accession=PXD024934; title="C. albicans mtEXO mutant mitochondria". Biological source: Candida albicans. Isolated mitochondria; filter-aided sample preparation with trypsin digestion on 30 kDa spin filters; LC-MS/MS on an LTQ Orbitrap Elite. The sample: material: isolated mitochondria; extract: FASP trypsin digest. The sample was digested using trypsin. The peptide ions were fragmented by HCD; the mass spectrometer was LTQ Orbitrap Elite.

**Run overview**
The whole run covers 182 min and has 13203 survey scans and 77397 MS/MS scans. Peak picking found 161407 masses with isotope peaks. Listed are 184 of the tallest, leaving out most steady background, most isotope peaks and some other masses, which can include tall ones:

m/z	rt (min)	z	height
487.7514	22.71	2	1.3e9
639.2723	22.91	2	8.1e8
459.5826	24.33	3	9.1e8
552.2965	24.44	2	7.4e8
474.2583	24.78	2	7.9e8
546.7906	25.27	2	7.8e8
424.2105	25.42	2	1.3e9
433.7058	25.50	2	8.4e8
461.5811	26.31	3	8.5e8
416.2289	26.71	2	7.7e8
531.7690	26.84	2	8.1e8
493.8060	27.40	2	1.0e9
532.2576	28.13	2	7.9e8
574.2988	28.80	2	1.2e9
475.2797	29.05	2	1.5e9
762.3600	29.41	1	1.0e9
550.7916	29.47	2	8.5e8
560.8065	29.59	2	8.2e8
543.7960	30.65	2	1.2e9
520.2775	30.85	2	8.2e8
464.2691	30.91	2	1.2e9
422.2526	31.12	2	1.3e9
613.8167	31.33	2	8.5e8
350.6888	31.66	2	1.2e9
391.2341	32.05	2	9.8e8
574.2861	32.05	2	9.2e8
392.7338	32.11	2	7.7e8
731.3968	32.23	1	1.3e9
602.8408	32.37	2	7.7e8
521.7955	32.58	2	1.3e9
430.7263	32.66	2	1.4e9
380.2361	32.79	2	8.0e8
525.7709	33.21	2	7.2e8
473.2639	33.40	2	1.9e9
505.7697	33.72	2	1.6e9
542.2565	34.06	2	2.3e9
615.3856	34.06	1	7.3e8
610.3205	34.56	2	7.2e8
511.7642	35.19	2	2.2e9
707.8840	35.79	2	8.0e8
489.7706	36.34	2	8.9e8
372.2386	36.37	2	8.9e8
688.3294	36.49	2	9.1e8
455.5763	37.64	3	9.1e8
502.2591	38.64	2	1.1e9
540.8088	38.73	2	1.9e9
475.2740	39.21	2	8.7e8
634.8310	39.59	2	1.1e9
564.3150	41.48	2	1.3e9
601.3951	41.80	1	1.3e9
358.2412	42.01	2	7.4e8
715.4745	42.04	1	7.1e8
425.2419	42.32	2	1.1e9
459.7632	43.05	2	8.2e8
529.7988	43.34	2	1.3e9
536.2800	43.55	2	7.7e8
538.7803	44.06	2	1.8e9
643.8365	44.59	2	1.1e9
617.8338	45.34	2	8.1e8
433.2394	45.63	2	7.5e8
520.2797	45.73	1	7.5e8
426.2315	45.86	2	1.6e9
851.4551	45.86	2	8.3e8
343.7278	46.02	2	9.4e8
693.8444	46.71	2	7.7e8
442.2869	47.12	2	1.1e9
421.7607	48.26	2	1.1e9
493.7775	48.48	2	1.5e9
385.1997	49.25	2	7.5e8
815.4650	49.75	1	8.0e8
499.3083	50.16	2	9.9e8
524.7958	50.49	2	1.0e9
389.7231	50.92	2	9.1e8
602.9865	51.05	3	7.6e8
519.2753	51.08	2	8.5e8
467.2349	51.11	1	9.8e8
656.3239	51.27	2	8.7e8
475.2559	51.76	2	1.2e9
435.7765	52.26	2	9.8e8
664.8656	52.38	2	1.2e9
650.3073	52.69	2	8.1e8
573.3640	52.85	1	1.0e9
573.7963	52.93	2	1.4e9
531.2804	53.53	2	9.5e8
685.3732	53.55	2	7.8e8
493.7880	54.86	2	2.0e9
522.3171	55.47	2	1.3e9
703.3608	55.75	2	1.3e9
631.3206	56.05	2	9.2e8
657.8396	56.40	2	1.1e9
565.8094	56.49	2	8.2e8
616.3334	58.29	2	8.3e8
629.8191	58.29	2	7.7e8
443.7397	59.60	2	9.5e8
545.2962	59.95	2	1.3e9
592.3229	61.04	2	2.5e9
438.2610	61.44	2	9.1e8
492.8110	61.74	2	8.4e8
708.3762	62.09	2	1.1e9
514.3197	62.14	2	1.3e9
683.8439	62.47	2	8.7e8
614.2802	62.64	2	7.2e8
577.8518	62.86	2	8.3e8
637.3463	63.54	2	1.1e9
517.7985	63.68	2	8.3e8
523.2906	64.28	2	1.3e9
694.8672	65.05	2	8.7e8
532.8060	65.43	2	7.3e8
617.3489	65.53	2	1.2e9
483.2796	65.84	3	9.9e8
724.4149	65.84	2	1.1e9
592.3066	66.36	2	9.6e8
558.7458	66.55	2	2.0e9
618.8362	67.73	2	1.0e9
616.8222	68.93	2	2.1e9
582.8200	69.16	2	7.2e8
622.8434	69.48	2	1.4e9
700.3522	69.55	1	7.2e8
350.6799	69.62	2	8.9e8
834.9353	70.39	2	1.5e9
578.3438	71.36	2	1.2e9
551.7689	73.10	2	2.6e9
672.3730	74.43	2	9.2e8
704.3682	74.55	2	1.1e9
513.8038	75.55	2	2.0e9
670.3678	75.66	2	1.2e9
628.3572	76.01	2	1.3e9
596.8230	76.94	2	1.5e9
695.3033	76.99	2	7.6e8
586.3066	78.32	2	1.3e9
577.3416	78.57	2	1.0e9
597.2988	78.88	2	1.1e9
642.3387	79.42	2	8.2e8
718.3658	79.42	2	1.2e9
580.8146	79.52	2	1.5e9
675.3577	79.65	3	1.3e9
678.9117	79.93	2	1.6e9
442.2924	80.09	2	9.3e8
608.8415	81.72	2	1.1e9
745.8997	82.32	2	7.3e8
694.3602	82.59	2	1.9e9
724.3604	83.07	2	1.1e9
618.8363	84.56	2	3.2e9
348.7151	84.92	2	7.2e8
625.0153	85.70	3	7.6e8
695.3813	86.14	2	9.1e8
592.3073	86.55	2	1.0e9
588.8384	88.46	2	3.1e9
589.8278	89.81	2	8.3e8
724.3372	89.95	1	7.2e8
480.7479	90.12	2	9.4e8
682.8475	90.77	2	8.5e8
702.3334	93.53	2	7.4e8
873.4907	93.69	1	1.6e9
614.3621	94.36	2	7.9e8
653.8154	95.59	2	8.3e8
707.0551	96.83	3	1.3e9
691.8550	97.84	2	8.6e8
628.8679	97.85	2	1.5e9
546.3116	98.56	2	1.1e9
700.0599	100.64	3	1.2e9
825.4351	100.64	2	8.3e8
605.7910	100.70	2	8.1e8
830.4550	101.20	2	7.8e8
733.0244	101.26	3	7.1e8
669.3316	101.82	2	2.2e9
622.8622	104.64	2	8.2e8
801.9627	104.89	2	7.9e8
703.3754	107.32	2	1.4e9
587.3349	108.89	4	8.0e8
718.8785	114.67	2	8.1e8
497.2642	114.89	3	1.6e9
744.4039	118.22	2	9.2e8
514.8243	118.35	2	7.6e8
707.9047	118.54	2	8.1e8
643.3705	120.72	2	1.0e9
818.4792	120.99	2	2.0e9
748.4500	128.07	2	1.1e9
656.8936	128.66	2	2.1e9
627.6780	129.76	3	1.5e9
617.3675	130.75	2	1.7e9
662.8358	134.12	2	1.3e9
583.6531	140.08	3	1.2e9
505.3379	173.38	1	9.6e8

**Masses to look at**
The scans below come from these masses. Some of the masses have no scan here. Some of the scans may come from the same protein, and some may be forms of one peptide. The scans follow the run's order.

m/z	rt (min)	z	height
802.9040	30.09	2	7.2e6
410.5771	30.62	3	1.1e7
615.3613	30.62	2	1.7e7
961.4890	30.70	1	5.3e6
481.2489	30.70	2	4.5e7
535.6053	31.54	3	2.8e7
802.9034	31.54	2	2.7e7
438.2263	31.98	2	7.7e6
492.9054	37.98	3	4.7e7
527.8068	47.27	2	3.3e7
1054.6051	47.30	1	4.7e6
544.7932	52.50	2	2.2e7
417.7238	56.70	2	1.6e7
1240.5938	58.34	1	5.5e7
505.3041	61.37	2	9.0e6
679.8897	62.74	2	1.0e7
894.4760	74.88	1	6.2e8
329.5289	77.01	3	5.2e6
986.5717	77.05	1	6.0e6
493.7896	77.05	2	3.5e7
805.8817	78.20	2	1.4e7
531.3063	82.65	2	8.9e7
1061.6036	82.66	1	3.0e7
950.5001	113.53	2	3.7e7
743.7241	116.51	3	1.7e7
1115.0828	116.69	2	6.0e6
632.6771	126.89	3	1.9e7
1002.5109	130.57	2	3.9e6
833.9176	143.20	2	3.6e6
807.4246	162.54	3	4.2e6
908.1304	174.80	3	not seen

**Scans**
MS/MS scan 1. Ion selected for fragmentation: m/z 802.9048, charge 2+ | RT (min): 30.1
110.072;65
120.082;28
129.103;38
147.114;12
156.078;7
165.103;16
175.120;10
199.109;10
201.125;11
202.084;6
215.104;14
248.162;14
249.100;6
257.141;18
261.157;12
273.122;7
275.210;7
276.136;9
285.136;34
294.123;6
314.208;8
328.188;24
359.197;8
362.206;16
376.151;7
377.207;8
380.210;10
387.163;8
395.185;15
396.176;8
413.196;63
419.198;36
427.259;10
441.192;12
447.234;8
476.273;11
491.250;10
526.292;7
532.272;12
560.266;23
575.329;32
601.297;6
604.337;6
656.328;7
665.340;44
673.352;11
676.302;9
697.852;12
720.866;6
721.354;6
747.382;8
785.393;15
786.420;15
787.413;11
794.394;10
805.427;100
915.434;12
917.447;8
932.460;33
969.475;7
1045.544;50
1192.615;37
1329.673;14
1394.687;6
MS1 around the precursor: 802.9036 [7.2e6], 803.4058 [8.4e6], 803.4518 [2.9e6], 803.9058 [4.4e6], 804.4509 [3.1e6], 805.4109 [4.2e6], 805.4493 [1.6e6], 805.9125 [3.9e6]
Peptide call: unassigned

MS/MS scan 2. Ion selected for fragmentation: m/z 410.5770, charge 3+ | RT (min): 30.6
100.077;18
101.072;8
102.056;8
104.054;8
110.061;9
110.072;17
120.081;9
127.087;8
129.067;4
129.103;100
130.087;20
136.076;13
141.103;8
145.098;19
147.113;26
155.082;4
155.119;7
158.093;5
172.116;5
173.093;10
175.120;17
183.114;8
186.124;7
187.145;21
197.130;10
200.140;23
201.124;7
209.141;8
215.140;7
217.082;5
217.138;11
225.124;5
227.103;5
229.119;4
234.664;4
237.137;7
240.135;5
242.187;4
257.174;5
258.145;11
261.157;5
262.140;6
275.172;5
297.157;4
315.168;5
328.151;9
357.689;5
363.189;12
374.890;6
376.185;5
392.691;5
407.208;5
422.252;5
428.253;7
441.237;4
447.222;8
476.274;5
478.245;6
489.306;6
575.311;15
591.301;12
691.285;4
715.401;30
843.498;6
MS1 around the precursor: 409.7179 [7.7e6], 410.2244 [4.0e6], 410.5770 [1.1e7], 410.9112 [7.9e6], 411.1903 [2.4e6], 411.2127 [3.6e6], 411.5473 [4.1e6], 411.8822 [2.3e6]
Peptide call: ATTLKPETLQK
Conf.: 99%
From: Large ribosomal subunit protein uL30 (RPL7A, A0A1D8PDL6)
Ion assignments: imm(Q) = 101.07, imm(E) = 102.06, y1-18 = 129.10, y1-17 = 130.09, a2 = 145.10, y1 = 147.11, b2-18 = 155.08, b2 = 173.09, y2-17 = 258.15, y2 = 275.17, internal-PET = 328.15, y7^2 = 422.25, internal-PETL = 441.24, y4 = 489.31, y6 = 715.40, y7 = 843.50

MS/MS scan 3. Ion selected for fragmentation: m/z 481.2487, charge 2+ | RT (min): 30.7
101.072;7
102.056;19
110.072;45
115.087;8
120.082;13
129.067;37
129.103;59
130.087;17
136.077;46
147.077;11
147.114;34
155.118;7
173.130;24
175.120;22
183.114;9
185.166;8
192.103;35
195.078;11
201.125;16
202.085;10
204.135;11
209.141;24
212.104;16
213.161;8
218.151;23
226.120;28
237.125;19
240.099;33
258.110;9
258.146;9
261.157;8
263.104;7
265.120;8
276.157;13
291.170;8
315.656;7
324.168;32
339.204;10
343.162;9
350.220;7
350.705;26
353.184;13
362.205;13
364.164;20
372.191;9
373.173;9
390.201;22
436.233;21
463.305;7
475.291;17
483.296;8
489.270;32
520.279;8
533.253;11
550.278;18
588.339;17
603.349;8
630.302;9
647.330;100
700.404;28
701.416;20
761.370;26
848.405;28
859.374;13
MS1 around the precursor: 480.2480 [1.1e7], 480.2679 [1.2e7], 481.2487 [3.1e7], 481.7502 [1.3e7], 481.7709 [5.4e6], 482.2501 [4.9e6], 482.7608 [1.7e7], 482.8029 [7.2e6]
Peptide call: LSNPNGGFR
Conf.: 99%
From: Large ribosomal subunit protein uL30 (RPL7A, A0A1D8PDL6)
Ion assignments: imm(F) = 120.08, a2 = 173.13, y1 = 175.12, b2-18 = 183.11, b2 = 201.13, y6-17^2 = 315.66, y6^2 = 324.17, y4 = 436.23, y5-17 = 533.25, y5 = 550.28, y6-17 = 630.30, y6 = 647.33, y7 = 761.37, y8 = 848.41

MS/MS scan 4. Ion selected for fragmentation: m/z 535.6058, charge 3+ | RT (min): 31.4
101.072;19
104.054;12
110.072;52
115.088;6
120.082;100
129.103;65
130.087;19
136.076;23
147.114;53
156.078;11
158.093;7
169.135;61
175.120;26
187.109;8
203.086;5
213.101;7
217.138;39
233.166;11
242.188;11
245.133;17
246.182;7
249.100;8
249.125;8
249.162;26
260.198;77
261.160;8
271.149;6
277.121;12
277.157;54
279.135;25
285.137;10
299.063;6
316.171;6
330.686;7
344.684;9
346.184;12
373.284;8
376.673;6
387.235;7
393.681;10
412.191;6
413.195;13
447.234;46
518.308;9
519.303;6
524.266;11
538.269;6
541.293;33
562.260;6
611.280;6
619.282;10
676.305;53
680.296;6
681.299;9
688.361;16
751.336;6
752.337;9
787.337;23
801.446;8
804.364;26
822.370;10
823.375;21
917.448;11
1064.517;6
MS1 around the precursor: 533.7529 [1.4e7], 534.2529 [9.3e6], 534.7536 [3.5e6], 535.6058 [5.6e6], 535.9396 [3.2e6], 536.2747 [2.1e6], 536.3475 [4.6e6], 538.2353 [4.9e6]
Peptide call: KFQHFIQGGDTGNR
Conf.: 99%
From: Large ribosomal subunit protein uL30 (RPL7A, A0A1D8PDL6)
Ion assignments: imm(Q) = 101.07, imm(H) = 110.07, imm(F) = 120.08, y1-17 = 158.09, y1 = 175.12, b4^2 = 271.15, b5^2 = 344.68, y3 = 346.18, y8-18^2 = 393.68, internal-FQH = 413.20, y4 = 447.23, b4-17 = 524.27, b4 = 541.29, y5 = 562.26, y6 = 619.28, y7 = 676.31, b5 = 688.36, y8-17 = 787.34, b6 = 801.45, y8 = 804.36, y9 = 917.45, y10 = 1064.52

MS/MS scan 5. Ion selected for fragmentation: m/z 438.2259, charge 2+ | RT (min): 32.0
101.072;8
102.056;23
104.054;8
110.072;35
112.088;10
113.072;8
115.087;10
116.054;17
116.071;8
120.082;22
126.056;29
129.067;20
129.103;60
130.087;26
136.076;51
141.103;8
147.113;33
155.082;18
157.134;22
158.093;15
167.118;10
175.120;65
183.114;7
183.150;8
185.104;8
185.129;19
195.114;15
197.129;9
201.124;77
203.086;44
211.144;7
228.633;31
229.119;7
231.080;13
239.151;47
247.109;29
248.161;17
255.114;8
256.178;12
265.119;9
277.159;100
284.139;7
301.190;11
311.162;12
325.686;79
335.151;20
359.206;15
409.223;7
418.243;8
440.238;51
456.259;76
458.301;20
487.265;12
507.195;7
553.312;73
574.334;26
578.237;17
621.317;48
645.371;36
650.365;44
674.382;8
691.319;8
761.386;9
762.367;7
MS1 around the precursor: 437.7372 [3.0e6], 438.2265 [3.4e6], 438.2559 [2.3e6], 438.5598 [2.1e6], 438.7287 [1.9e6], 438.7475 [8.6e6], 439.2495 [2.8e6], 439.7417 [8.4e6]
Peptide call: unknown

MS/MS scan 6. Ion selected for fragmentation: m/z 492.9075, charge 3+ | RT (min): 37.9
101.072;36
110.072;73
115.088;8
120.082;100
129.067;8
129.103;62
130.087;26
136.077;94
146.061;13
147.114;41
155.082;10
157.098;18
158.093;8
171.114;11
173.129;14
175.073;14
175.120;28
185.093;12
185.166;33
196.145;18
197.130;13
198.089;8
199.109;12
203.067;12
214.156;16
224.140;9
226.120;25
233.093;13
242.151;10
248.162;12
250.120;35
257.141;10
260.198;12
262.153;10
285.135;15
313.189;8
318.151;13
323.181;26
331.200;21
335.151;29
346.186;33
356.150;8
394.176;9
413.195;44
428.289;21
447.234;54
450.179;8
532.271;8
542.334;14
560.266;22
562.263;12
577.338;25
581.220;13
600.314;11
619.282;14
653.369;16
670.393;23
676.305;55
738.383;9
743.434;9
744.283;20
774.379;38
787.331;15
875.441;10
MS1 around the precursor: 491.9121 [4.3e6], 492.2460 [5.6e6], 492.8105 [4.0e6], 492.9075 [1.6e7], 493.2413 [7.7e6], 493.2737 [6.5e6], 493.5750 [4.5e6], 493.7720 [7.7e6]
Compared with scan 4, this peptide measures about 128.09 Da lighter. Shared peaks include that scan's y1, y3, y4, y5, y6 and y7. Moved by the same mass: scan 4's b4 to 413.20 (b3 here), b5 to 560.27 (b4 here).
Peptide call: FQHFIQGGDTGNR
Conf.: 99%
From: Large ribosomal subunit protein uL30 (RPL7A, A0A1D8PDL6)
Ion assignments: imm(Q) = 101.07, imm(H) = 110.07, imm(F) = 120.08, y1-17 = 158.09, y1 = 175.12, y3 = 346.19, y8-17^2 = 394.18, b3 = 413.20, y4 = 447.23, a4 = 532.27, b4 = 560.27, y5 = 562.26, y6 = 619.28, y7 = 676.31, y8-17 = 787.33

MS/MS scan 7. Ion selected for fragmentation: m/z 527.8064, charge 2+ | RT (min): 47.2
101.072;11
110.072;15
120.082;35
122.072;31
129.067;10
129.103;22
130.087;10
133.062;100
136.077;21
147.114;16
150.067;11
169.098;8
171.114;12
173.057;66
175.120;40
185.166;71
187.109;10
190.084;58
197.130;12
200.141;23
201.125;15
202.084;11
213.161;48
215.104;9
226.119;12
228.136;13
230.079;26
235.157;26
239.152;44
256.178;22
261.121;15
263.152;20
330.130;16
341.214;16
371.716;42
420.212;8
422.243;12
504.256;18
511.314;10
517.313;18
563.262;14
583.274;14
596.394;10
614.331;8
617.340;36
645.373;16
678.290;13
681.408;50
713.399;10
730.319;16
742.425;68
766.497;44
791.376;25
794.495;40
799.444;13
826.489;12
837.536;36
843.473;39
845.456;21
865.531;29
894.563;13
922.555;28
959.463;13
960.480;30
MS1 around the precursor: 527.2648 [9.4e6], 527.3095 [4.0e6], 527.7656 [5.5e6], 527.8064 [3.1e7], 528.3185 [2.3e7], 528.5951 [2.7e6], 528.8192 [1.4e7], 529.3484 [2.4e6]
Peptide call: VRPGTIGLAGN
Conf.: 99%
From: Vesicular-fusion protein SEC18 (SEC18, P34732)
Ion assignments: y1 = 133.06, y2-17 = 173.06, y2 = 190.08, b2-17 = 239.15, b2 = 256.18, y3 = 261.12, b7 = 681.41, a8 = 766.50, b8 = 794.50, y9 = 799.44, a9 = 837.54, b9 = 865.53, a10 = 894.56, b10 = 922.56

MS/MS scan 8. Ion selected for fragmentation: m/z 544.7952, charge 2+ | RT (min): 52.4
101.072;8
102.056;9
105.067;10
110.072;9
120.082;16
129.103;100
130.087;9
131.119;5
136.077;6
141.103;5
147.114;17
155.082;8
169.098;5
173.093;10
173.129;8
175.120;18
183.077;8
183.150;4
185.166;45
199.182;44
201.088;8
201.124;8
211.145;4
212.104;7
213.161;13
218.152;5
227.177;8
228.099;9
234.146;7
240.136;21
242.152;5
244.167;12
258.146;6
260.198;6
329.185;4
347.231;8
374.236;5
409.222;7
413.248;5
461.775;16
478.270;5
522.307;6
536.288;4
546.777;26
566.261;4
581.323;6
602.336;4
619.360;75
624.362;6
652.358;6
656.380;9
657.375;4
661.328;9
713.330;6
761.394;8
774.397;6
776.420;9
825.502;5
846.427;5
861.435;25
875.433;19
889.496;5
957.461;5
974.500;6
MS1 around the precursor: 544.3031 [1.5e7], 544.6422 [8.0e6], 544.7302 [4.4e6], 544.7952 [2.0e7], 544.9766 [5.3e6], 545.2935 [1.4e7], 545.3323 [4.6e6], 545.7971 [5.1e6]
Peptide call: IVNGPEMLSK selected as M+1
Conf.: 90%
From: Vesicular-fusion protein SEC18 (SEC18, P34732)
Ion assignments: imm(E) = 102.06, y1-18 = 129.10, y1-17 = 130.09, y1 = 147.11, a2 = 185.17, b2 = 213.16, y2 = 234.15, y3 = 347.23, y4 = 478.27, y7 = 761.39, y8 = 875.43, y9 = 974.50

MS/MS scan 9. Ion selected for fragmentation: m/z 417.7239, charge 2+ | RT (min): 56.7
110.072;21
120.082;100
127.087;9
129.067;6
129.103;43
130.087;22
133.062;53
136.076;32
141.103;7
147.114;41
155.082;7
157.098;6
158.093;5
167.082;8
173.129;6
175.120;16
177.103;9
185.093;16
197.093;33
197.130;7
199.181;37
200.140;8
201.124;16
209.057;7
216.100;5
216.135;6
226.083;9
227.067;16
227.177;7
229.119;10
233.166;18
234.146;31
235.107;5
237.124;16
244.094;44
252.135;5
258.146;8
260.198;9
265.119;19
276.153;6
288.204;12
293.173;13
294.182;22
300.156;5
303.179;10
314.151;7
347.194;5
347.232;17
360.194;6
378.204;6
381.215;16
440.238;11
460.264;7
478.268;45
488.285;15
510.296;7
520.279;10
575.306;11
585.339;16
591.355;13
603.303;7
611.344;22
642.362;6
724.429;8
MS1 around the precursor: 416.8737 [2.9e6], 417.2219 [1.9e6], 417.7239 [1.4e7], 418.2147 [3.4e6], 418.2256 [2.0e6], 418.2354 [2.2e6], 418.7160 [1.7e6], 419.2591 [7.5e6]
Peptide call: DQLPSFK
Conf.: 90%
From: Vesicular-fusion protein SEC18 (SEC18, P34732)
Ion assignments: imm(F) = 120.08, y1-18 = 129.10, y1-17 = 130.09, y1 = 147.11, a2 = 216.10, b2-18 = 226.08, b2-17 = 227.07, b2 = 244.09, y2 = 294.18, y3 = 381.22, y4 = 478.27, y5 = 591.36

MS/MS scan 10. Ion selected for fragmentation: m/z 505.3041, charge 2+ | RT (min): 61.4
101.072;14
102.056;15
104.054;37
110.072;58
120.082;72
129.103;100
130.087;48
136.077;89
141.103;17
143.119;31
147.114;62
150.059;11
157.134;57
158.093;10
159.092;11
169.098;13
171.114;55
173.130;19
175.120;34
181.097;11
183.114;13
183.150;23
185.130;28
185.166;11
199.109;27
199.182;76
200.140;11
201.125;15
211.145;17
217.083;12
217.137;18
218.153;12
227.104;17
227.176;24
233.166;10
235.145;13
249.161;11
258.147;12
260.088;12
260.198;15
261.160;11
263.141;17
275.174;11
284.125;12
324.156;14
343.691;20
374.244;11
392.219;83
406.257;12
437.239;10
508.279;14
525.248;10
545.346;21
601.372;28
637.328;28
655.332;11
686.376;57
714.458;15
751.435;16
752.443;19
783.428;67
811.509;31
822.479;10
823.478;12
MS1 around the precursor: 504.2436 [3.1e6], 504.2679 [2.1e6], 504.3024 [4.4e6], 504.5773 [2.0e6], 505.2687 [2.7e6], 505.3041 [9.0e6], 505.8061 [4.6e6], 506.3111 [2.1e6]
Peptide call: ILPPELAEK
Conf.: 90%
From: Vesicular-fusion protein SEC18 (SEC18, P34732)
Ion assignments: imm(E) = 102.06, y1-18 = 129.10, y1-17 = 130.09, y1 = 147.11, a2 = 199.18, b2 = 227.18, y2-18 = 258.15, internal-PPE = 324.16, y6^2 = 343.69, y7^2 = 392.22, internal-LPPE = 437.24, internal-PPELA = 508.28, y6 = 686.38, y7 = 783.43

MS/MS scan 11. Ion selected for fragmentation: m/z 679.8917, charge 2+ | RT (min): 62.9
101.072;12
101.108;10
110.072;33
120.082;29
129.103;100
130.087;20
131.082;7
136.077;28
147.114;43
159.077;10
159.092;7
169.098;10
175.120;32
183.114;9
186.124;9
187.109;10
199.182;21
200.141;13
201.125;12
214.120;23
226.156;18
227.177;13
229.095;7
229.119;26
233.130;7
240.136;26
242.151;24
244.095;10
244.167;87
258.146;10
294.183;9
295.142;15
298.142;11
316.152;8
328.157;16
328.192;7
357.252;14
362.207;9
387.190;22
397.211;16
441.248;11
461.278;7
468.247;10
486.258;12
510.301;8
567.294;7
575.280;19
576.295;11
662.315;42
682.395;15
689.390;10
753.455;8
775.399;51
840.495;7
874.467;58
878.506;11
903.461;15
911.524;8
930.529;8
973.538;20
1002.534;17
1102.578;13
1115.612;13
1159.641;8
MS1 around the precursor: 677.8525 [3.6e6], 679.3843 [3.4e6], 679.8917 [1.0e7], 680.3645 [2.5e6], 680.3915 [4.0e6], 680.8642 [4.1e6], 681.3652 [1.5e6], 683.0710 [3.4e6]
Peptide call: VNNVQIIDVNTK selected as M+2
Conf.: 85%
From: Vesicular-fusion protein SEC18 (SEC18, P34732)
Ion assignments: imm(Q) = 101.07, imm(K) = 101.11, y1-18 = 129.10, y1-17 = 130.09, y1 = 147.11, a2 = 186.12, b2 = 214.12, b3 = 328.16, y3 = 362.21, y4 = 461.28, y5 = 576.30, y6 = 689.39, y8 = 930.53

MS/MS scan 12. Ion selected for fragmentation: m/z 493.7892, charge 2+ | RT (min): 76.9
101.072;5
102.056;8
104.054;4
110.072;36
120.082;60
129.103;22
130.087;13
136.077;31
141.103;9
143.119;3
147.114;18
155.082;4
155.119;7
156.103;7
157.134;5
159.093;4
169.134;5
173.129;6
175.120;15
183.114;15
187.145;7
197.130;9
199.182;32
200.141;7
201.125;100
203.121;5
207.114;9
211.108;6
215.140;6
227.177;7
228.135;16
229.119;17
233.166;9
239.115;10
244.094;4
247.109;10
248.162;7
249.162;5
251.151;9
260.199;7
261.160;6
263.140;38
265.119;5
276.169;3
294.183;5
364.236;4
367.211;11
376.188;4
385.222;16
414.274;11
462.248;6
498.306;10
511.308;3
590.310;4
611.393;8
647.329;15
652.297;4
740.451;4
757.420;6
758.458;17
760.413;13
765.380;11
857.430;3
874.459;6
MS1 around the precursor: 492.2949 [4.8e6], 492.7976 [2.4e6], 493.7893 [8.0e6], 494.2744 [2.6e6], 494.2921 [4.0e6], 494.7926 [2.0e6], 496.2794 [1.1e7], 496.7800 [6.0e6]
Peptide call: DIFLIHTK
Conf.: 99%
From: Vesicular-fusion protein SEC18 (SEC18, P34732)
Ion assignments: imm(H) = 110.07, imm(F) = 120.08, y1-18 = 129.10, y1-17 = 130.09, y1 = 147.11, internal-LI-28 = 199.18, a2 = 201.13, b2-18 = 211.11, internal-LI = 227.18, b2 = 229.12, internal-IF-28 = 233.17, internal-HT = 239.12, y2 = 248.16, internal-IH = 251.15, internal-IF = 261.16, internal-LIH = 364.24, y3-18 = 367.21, b3 = 376.19, y3 = 385.22, y4 = 498.31, internal-FLIH = 511.31, y5 = 611.39, y6-18 = 740.45, y6 = 758.46

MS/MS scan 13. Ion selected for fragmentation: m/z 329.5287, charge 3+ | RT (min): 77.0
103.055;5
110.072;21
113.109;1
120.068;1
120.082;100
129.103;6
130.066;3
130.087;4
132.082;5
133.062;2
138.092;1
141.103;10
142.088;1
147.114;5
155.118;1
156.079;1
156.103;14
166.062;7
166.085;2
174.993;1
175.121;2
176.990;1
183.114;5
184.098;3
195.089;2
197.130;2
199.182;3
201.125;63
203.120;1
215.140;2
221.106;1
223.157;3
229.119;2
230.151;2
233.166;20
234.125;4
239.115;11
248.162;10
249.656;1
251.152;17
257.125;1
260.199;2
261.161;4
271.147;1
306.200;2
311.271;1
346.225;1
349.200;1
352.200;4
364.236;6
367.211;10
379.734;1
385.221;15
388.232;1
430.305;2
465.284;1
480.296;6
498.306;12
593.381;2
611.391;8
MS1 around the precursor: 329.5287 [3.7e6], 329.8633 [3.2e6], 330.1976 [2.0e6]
Same neutral mass as scan 12, at another charge and at about the same time. The peaks in common include that scan's b2, y1, y2, y3, y4 and y5.
Peptide call: DIFLIHTK
Conf.: 99%
From: Vesicular-fusion protein SEC18 (SEC18, P34732)
Ion assignments: imm(H) = 110.07, imm(F) = 120.08, y1-18 = 129.10, y1-17 = 130.09, y1 = 147.11, a2 = 201.13, internal-HT-18 = 221.11, internal-IH-28 = 223.16, b2 = 229.12, y2-18 = 230.15, internal-IF-28 = 233.17, internal-HT = 239.12, y2 = 248.16, y4^2 = 249.66, internal-IH = 251.15, internal-IF = 261.16, y5^2 = 306.20, internal-IHT = 352.20, internal-LIH = 364.24, y3-18 = 367.21, y6^2 = 379.73, y3 = 385.22, internal-LIHT = 465.28, y4-18 = 480.30, y4 = 498.31, y5-18 = 593.38, y5 = 611.39

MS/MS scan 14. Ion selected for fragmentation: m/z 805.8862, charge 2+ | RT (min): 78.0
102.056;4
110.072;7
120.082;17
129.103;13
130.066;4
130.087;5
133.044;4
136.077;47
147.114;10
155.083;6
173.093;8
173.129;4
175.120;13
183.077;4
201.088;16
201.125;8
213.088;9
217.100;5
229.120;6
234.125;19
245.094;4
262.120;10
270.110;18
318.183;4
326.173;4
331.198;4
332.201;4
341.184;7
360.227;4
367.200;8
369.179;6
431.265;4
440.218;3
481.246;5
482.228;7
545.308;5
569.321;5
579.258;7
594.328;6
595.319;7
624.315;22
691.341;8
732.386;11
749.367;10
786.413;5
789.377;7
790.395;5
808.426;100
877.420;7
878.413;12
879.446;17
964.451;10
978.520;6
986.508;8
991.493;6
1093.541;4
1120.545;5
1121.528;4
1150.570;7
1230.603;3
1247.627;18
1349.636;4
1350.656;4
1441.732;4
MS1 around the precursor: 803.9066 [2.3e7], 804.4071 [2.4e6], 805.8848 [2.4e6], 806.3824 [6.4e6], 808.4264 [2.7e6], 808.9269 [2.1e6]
Peptide call: NFTGAEIEGLC(cam)NSAK
Conf.: 90%
From: Vesicular-fusion protein SEC18 (SEC18, P34732)
Ion assignments: imm(E) = 102.06, imm(F) = 120.08, y1-18 = 129.10, y1-17 = 130.09, imm(C(cam)) = 133.04, y1 = 147.11, y2-17 = 201.13, a2 = 234.13, b2-17 = 245.09, b2 = 262.12, y5 = 579.26, y7 = 749.37, y8 = 878.41, y9 = 991.49, y10 = 1120.55, y13 = 1349.64

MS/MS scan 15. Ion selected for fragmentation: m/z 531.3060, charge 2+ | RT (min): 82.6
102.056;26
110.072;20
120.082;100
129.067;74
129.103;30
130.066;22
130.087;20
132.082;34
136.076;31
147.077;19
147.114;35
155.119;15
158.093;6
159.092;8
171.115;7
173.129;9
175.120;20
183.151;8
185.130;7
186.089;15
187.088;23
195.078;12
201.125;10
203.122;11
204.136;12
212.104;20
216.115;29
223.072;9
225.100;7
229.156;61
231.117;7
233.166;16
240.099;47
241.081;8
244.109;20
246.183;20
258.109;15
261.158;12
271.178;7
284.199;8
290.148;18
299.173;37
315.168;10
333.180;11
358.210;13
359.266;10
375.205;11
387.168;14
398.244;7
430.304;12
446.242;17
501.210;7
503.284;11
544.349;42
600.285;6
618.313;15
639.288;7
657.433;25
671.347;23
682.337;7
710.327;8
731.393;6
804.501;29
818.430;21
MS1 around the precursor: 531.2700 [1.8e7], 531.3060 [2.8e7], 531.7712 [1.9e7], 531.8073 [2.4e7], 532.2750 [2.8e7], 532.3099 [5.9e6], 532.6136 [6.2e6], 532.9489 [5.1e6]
Peptide call: EQFINALVK
Conf.: 99%
From: Large ribosomal subunit protein uL30 (RPL7A, A0A1D8PDL6)
Ion assignments: a1 = 102.06, imm(F) = 120.08, y1-18 = 129.10, y1-17 = 130.09, y1 = 147.11, y2-17 = 229.16, b2-18 = 240.10, b2-17 = 241.08, y2 = 246.18, b2 = 258.11, internal-ALV = 284.20, internal-INA = 299.17, y3 = 359.27, internal-FIN = 375.21, b3-18 = 387.17, internal-NALV = 398.24, y4 = 430.30, internal-FINA = 446.24, y5 = 544.35, y6 = 657.43, y7 = 804.50
Apparently also in the isolation window: GWSIDGIEGK/2 at m/z 531.27, with y2 = 204.14, b2 = 244.11, y3 = 333.18, y5 = 503.28, y6 = 618.31, y7 = 731.39, y8 = 818.43

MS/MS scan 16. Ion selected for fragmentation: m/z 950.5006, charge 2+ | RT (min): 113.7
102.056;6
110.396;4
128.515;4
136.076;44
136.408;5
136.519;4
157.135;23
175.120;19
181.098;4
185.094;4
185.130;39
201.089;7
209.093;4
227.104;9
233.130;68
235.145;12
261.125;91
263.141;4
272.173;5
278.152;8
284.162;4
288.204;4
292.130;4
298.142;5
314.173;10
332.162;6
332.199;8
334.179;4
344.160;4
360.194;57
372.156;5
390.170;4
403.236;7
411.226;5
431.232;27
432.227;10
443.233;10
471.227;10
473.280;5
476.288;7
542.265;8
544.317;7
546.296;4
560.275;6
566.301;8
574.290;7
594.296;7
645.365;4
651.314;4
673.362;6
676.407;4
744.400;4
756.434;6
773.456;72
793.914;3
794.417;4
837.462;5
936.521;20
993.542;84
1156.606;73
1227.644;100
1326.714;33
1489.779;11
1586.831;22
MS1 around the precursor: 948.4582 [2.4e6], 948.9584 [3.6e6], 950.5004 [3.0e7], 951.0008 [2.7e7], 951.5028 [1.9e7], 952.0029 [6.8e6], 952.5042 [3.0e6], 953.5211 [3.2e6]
Peptide call: LAEPYVAYGYPSLSTIR
Conf.: 99%
From: Large ribosomal subunit protein uL30 (RPL7A, A0A1D8PDL6)
Ion assignments: imm(E) = 102.06, imm(Y) = 136.08, a2 = 157.14, y1 = 175.12, internal-PS = 185.09, b2 = 185.13, internal-AE = 201.09, internal-EP-18 = 209.09, internal-EP = 227.10, internal-PY-28 = 233.13, internal-YV-28 = 235.15, internal-PY = 261.13, internal-YV = 263.14, y2 = 288.20, internal-AYG = 292.13, internal-AEP = 298.14, b3 = 314.17, internal-YVA = 334.18, internal-PYV = 360.19, internal-EPY-18 = 372.16, internal-EPY = 390.17, b4 = 411.23, internal-PYVA = 431.23, y4 = 476.29, a5 = 546.30, b5 = 574.29, internal-PYVAY = 594.30, a6 = 645.37, internal-PYVAYG = 651.31, b6 = 673.36, y6 = 676.41, b7 = 744.40, y7-17 = 756.43, y7 = 773.46, y14^2 = 793.91, y14^2 M+1 = 794.42, y8 = 936.52, y9 = 993.54, y10 = 1156.61, y11 = 1227.64, y12 = 1326.71, y13 = 1489.78, y14 = 1586.83

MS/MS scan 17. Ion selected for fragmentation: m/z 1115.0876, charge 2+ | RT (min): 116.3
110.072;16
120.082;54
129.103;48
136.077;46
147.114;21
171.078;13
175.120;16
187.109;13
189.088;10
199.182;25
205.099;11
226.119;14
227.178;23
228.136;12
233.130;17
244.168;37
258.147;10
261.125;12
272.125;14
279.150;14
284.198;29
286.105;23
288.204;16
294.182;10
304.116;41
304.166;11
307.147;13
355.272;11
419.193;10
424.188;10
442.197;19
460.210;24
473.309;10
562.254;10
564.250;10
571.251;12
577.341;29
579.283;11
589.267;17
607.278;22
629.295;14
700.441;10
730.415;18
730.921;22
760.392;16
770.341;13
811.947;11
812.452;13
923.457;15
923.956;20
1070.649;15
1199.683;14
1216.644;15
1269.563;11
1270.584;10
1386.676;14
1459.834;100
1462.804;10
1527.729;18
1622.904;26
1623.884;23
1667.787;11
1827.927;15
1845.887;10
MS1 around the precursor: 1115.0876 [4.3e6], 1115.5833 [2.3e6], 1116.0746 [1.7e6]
Peptide call: STDVGFYPYEGSIINLTKPK
Conf.: 90%
From: Vesicular-fusion protein SEC18 (SEC18, P34732)
Ion assignments: imm(F) = 120.08, y1-18 = 129.10, imm(Y) = 136.08, y1 = 147.11, b2-18 = 171.08, b2 = 189.09, internal-II-28 = 199.18, internal-GF = 205.10, internal-II = 227.18, internal-IN = 228.14, internal-YP-28 = 233.13, y2 = 244.17, internal-GSI = 258.15, internal-YP = 261.13, internal-DVG = 272.13, b3-18 = 286.11, b3 = 304.12, internal-VGF = 304.17, internal-DVGF = 419.19, internal-YPY = 424.19, b5-18 = 442.20, b5 = 460.21, y4 = 473.31, a6 = 579.28, b6-18 = 589.27, b6 = 607.28, y6 = 700.44, y13^2 = 730.42, y13^2 M+1 = 730.92, b7 = 770.34, y14^2 = 811.95, y14^2 M+1 = 812.45, y10 = 1070.65, y13 = 1459.83, y14 = 1622.90

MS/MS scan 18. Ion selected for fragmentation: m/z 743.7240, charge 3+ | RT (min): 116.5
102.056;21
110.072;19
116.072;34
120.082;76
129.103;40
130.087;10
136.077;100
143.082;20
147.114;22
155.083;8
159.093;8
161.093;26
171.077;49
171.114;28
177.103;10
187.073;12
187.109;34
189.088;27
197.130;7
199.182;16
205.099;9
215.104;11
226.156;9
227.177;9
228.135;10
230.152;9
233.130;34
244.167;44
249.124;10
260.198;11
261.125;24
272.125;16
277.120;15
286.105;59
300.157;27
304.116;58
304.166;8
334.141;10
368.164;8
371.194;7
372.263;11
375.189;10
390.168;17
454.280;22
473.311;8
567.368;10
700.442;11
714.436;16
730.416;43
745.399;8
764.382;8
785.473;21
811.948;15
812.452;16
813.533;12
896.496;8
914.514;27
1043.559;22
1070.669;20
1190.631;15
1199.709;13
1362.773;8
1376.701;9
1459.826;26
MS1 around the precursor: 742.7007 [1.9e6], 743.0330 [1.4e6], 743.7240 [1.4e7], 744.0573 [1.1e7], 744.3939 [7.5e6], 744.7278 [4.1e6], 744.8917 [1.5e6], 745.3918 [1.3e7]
The same neutral mass as scan 17, at another charge and at about the same time. Recurring here: scan 17's y1, y2, y4, y6, y10, y13, y13^2 and y14^2.
Peptide call: STDVGFYPYEGSIINLTKPK
Conf.: 99%
From: Vesicular-fusion protein SEC18 (SEC18, P34732)
Ion assignments: imm(E) = 102.06, imm(F) = 120.08, y1-18 = 129.10, y1-17 = 130.09, imm(Y) = 136.08, y1 = 147.11, a2 = 161.09, b2-18 = 171.08, internal-GF-28 = 177.10, internal-EG = 187.07, internal-DV-28 = 187.11, b2 = 189.09, internal-II-28 = 199.18, internal-GF = 205.10, internal-DV = 215.10, y2-18 = 226.16, internal-II = 227.18, internal-IN = 228.14, internal-TK = 230.15, internal-YP-28 = 233.13, y2 = 244.17, internal-YP = 261.13, internal-DVG = 272.13, b3-18 = 286.11, b3 = 304.12, internal-VGF = 304.17, internal-GFY = 368.16, y3 = 372.26, internal-PYE = 390.17, y4 = 473.31, y6 = 700.44, y13^2 = 730.42, y14^2 = 811.95, y14^2 M+1 = 812.45, y7 = 813.53, y10 = 1070.67, y11 = 1199.71, y12 = 1362.77, y13 = 1459.83

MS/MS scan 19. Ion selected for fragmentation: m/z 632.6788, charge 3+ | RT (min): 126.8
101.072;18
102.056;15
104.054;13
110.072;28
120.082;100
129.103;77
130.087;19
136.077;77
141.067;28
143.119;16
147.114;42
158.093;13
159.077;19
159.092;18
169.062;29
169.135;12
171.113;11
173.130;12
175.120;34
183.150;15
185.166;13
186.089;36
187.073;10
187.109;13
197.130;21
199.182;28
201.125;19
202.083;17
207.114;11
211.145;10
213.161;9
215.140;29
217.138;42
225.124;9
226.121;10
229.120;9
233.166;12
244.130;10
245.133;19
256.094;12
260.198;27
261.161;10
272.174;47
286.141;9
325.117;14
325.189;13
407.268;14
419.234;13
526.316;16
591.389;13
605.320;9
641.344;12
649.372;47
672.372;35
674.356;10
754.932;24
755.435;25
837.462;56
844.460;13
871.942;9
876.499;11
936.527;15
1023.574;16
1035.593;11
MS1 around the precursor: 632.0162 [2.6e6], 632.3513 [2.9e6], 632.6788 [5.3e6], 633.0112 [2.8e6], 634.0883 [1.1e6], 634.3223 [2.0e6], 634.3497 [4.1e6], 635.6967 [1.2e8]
Peptide call: ANSNPINHDELVALFLK selected as M+1
Conf.: 90%
From: Vesicular-fusion protein SEC18 (SEC18, P34732)
Ion assignments: imm(E) = 102.06, imm(H) = 110.07, imm(F) = 120.08, y1-18 = 129.10, y1-17 = 130.09, y1 = 147.11, a2 = 158.09, b2-17 = 169.06, b2 = 186.09, b3-17 = 256.09, y2 = 260.20, internal-NPI = 325.19, y3 = 407.27, y5 = 591.39, y11-17^2 = 641.34, y13^2 = 754.93, y13^2 M+1 = 755.44

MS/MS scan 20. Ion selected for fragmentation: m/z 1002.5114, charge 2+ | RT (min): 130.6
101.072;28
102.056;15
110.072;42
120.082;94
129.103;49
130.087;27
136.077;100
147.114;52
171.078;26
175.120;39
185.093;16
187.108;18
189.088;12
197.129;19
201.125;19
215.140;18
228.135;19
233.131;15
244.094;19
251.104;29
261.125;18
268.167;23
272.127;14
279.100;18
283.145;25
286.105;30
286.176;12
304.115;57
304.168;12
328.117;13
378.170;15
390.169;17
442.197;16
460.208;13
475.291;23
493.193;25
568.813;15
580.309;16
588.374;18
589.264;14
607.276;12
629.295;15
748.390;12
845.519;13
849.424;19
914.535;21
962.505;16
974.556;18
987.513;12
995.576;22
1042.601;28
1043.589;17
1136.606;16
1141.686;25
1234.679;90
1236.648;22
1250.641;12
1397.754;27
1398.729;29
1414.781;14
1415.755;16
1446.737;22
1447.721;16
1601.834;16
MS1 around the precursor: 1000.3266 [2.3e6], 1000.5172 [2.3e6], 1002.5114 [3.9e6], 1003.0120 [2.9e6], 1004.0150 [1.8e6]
Compared with scan 18, this peptide measures about 225.14 Da lighter. The peaks in common include that scan's b2, b3 and y1. Shifted by that mass: that scan's y6 to 475.29 (y4 here), y10 to 845.52 (y8 here), y11 to 974.56 (y9 here), y13 to 1234.68 (y11 here).
Peptide call: STDVGFYPYEGSIINLTK
Conf.: 99%
From: Vesicular-fusion protein SEC18 (SEC18, P34732)
Ion assignments: imm(E) = 102.06, imm(F) = 120.08, y1-18 = 129.10, y1-17 = 130.09, imm(Y) = 136.08, y1 = 147.11, b2-18 = 171.08, b2 = 189.09, internal-LT-18 = 197.13, internal-SI = 201.13, internal-LT = 215.14, internal-IN = 228.14, internal-YP-28 = 233.13, internal-YP = 261.13, internal-DVG = 272.13, b3-18 = 286.11, b3 = 304.12, internal-VGF = 304.17, internal-PYE = 390.17, b5-18 = 442.20, b5 = 460.21, y4 = 475.29, y5 = 588.37, b6-18 = 589.26, b6 = 607.28, y8 = 845.52, y9 = 974.56, y11 = 1234.68, y12 = 1397.75, y14 = 1601.83

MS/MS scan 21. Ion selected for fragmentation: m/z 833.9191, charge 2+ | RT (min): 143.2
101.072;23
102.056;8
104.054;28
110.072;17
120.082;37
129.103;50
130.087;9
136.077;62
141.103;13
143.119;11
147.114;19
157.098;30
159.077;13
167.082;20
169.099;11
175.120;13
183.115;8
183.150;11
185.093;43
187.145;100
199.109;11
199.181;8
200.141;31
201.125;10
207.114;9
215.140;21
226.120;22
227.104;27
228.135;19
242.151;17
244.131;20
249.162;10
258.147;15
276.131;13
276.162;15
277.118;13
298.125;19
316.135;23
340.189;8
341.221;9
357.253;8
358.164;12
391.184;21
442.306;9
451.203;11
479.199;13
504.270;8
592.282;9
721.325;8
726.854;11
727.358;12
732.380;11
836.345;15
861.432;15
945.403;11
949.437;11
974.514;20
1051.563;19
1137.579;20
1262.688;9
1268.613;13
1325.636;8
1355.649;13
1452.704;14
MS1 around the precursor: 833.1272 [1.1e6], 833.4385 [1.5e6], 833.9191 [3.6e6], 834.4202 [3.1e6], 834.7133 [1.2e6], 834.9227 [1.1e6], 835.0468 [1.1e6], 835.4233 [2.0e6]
Peptide call: TLPSMYLEDLIDKE
Conf.: 99%
From: Vacuolar membrane protein (CAALFM_C205040CA, A0A1D8PH92)
Ion assignments: imm(E) = 102.06, imm(M) = 104.05, imm(Y) = 136.08, a2 = 187.15, b2 = 215.14, y2-18 = 258.15, internal-PSM-18 = 298.13, internal-PSM = 316.14, internal-LED = 358.16, y3 = 391.18, internal-PSMY = 479.20, y4 = 504.27, internal-PSMYL = 592.28, internal-PSMYLE = 721.33, y12^2 = 726.85, y12^2 M+1 = 727.36, y6 = 732.38, y7 = 861.43, y8 = 974.51, y9 = 1137.58, y10 = 1268.61, y11 = 1355.65, y12 = 1452.70

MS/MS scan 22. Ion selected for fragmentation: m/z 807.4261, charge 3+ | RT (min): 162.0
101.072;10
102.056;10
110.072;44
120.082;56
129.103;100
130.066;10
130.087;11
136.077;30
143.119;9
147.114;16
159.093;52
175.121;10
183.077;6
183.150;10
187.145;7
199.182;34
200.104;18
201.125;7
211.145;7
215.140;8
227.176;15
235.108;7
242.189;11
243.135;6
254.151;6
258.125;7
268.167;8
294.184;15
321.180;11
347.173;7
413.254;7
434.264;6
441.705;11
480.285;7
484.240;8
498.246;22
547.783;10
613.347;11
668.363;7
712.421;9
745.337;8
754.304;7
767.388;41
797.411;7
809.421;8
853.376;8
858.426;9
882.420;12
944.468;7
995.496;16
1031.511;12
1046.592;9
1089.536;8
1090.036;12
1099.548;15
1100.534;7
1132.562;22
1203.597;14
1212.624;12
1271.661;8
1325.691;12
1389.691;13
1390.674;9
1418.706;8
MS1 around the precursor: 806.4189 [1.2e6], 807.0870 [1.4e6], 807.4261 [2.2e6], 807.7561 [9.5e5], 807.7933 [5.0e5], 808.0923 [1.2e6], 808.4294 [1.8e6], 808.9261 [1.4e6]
Peptide call: LKGEDSDLHVIIFDELDSVFK selected as M+1
Conf.: 99%
From: Vesicular-fusion protein SEC18 (SEC18, P34732)
Ion assignments: imm(E) = 102.06, imm(H) = 110.07, imm(F) = 120.08, y1-18 = 129.10, y1-17 = 130.09, y1 = 147.11, b2 = 242.19, y2 = 294.18, y4 = 480.29, b9^2 = 498.25, b10^2 = 547.78, b7 = 745.34, b8 = 858.43, b9 = 995.50, y19^2 = 1089.54, y19^2 M+1 = 1090.04, y9 = 1099.55, y10 = 1212.62, y11 = 1325.69

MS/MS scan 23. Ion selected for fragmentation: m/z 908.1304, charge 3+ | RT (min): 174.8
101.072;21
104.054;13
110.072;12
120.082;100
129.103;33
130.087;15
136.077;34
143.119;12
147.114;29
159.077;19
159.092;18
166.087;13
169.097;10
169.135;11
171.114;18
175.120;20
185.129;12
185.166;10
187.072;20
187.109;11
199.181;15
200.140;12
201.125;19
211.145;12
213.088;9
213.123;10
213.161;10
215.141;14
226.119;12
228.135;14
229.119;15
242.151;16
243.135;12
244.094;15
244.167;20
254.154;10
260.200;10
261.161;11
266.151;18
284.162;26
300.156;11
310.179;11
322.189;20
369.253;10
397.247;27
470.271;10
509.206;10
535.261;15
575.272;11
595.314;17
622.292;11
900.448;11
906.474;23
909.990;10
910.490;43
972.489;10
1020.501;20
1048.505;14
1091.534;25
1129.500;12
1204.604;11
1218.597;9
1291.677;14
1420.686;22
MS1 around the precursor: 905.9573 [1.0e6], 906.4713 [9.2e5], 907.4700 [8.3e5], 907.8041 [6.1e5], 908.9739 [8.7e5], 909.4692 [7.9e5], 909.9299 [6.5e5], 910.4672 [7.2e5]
Peptide call: not identified

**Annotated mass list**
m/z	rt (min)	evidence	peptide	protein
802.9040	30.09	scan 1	no label	-
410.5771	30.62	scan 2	ATTLKPETLQK	RPL7A
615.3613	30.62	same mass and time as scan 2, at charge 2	ATTLKPETLQK	RPL7A
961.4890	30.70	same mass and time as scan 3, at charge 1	LSNPNGGFR	RPL7A
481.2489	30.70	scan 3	LSNPNGGFR	RPL7A
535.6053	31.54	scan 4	KFQHFIQGGDTGNR	RPL7A
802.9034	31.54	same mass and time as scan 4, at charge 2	KFQHFIQGGDTGNR	RPL7A
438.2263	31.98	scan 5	no label	-
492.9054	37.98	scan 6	FQHFIQGGDTGNR	RPL7A
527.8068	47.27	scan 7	VRPGTIGLAGN	SEC18
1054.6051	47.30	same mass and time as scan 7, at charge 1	VRPGTIGLAGN	SEC18
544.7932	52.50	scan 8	IVNGPEMLSK selected as M+1	SEC18
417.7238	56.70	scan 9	DQLPSFK	SEC18
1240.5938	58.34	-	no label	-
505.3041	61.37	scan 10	ILPPELAEK	SEC18
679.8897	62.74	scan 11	VNNVQIIDVNTK selected as M+2	SEC18
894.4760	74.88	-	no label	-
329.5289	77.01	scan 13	DIFLIHTK	SEC18
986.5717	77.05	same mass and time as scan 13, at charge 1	DIFLIHTK	SEC18
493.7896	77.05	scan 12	DIFLIHTK	SEC18
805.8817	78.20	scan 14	NFTGAEIEGLC(cam)NSAK	SEC18
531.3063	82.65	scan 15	EQFINALVK	RPL7A
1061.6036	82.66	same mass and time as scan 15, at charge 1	EQFINALVK	RPL7A
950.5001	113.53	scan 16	LAEPYVAYGYPSLSTIR	RPL7A
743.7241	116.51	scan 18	STDVGFYPYEGSIINLTKPK	SEC18
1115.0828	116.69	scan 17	STDVGFYPYEGSIINLTKPK	SEC18
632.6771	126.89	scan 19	ANSNPINHDELVALFLK selected as M+1	SEC18
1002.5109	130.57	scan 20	STDVGFYPYEGSIINLTK	SEC18
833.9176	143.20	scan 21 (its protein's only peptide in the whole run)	TLPSMYLEDLIDKE	Vacuolar membrane protein (A0A1D8PH92) (rests on one peptide)
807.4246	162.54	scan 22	LKGEDSDLHVIIFDELDSVFK selected as M+1	SEC18
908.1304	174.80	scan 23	no label	-

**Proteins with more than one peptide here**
- Scans 2, 3, 4, 6, 15 and 16: 6 peptides of Large ribosomal subunit protein uL30 (RPL7A, A0A1D8PDL6). These scans cover residues 2-12, 127-143, 205-213 and 216-238 of its 241 residues.
- Scans 7, 8, 9, 10, 11, 12, 13, 14, 17, 18, 19, 20 and 22: 11 peptides of Vesicular-fusion protein SEC18 (SEC18, P34732). These scans cover residues 96-106, 151-167, 193-211, 225-244, 296-304, 341-350, 372-392, 463-470 and 493-507 of its 794 residues.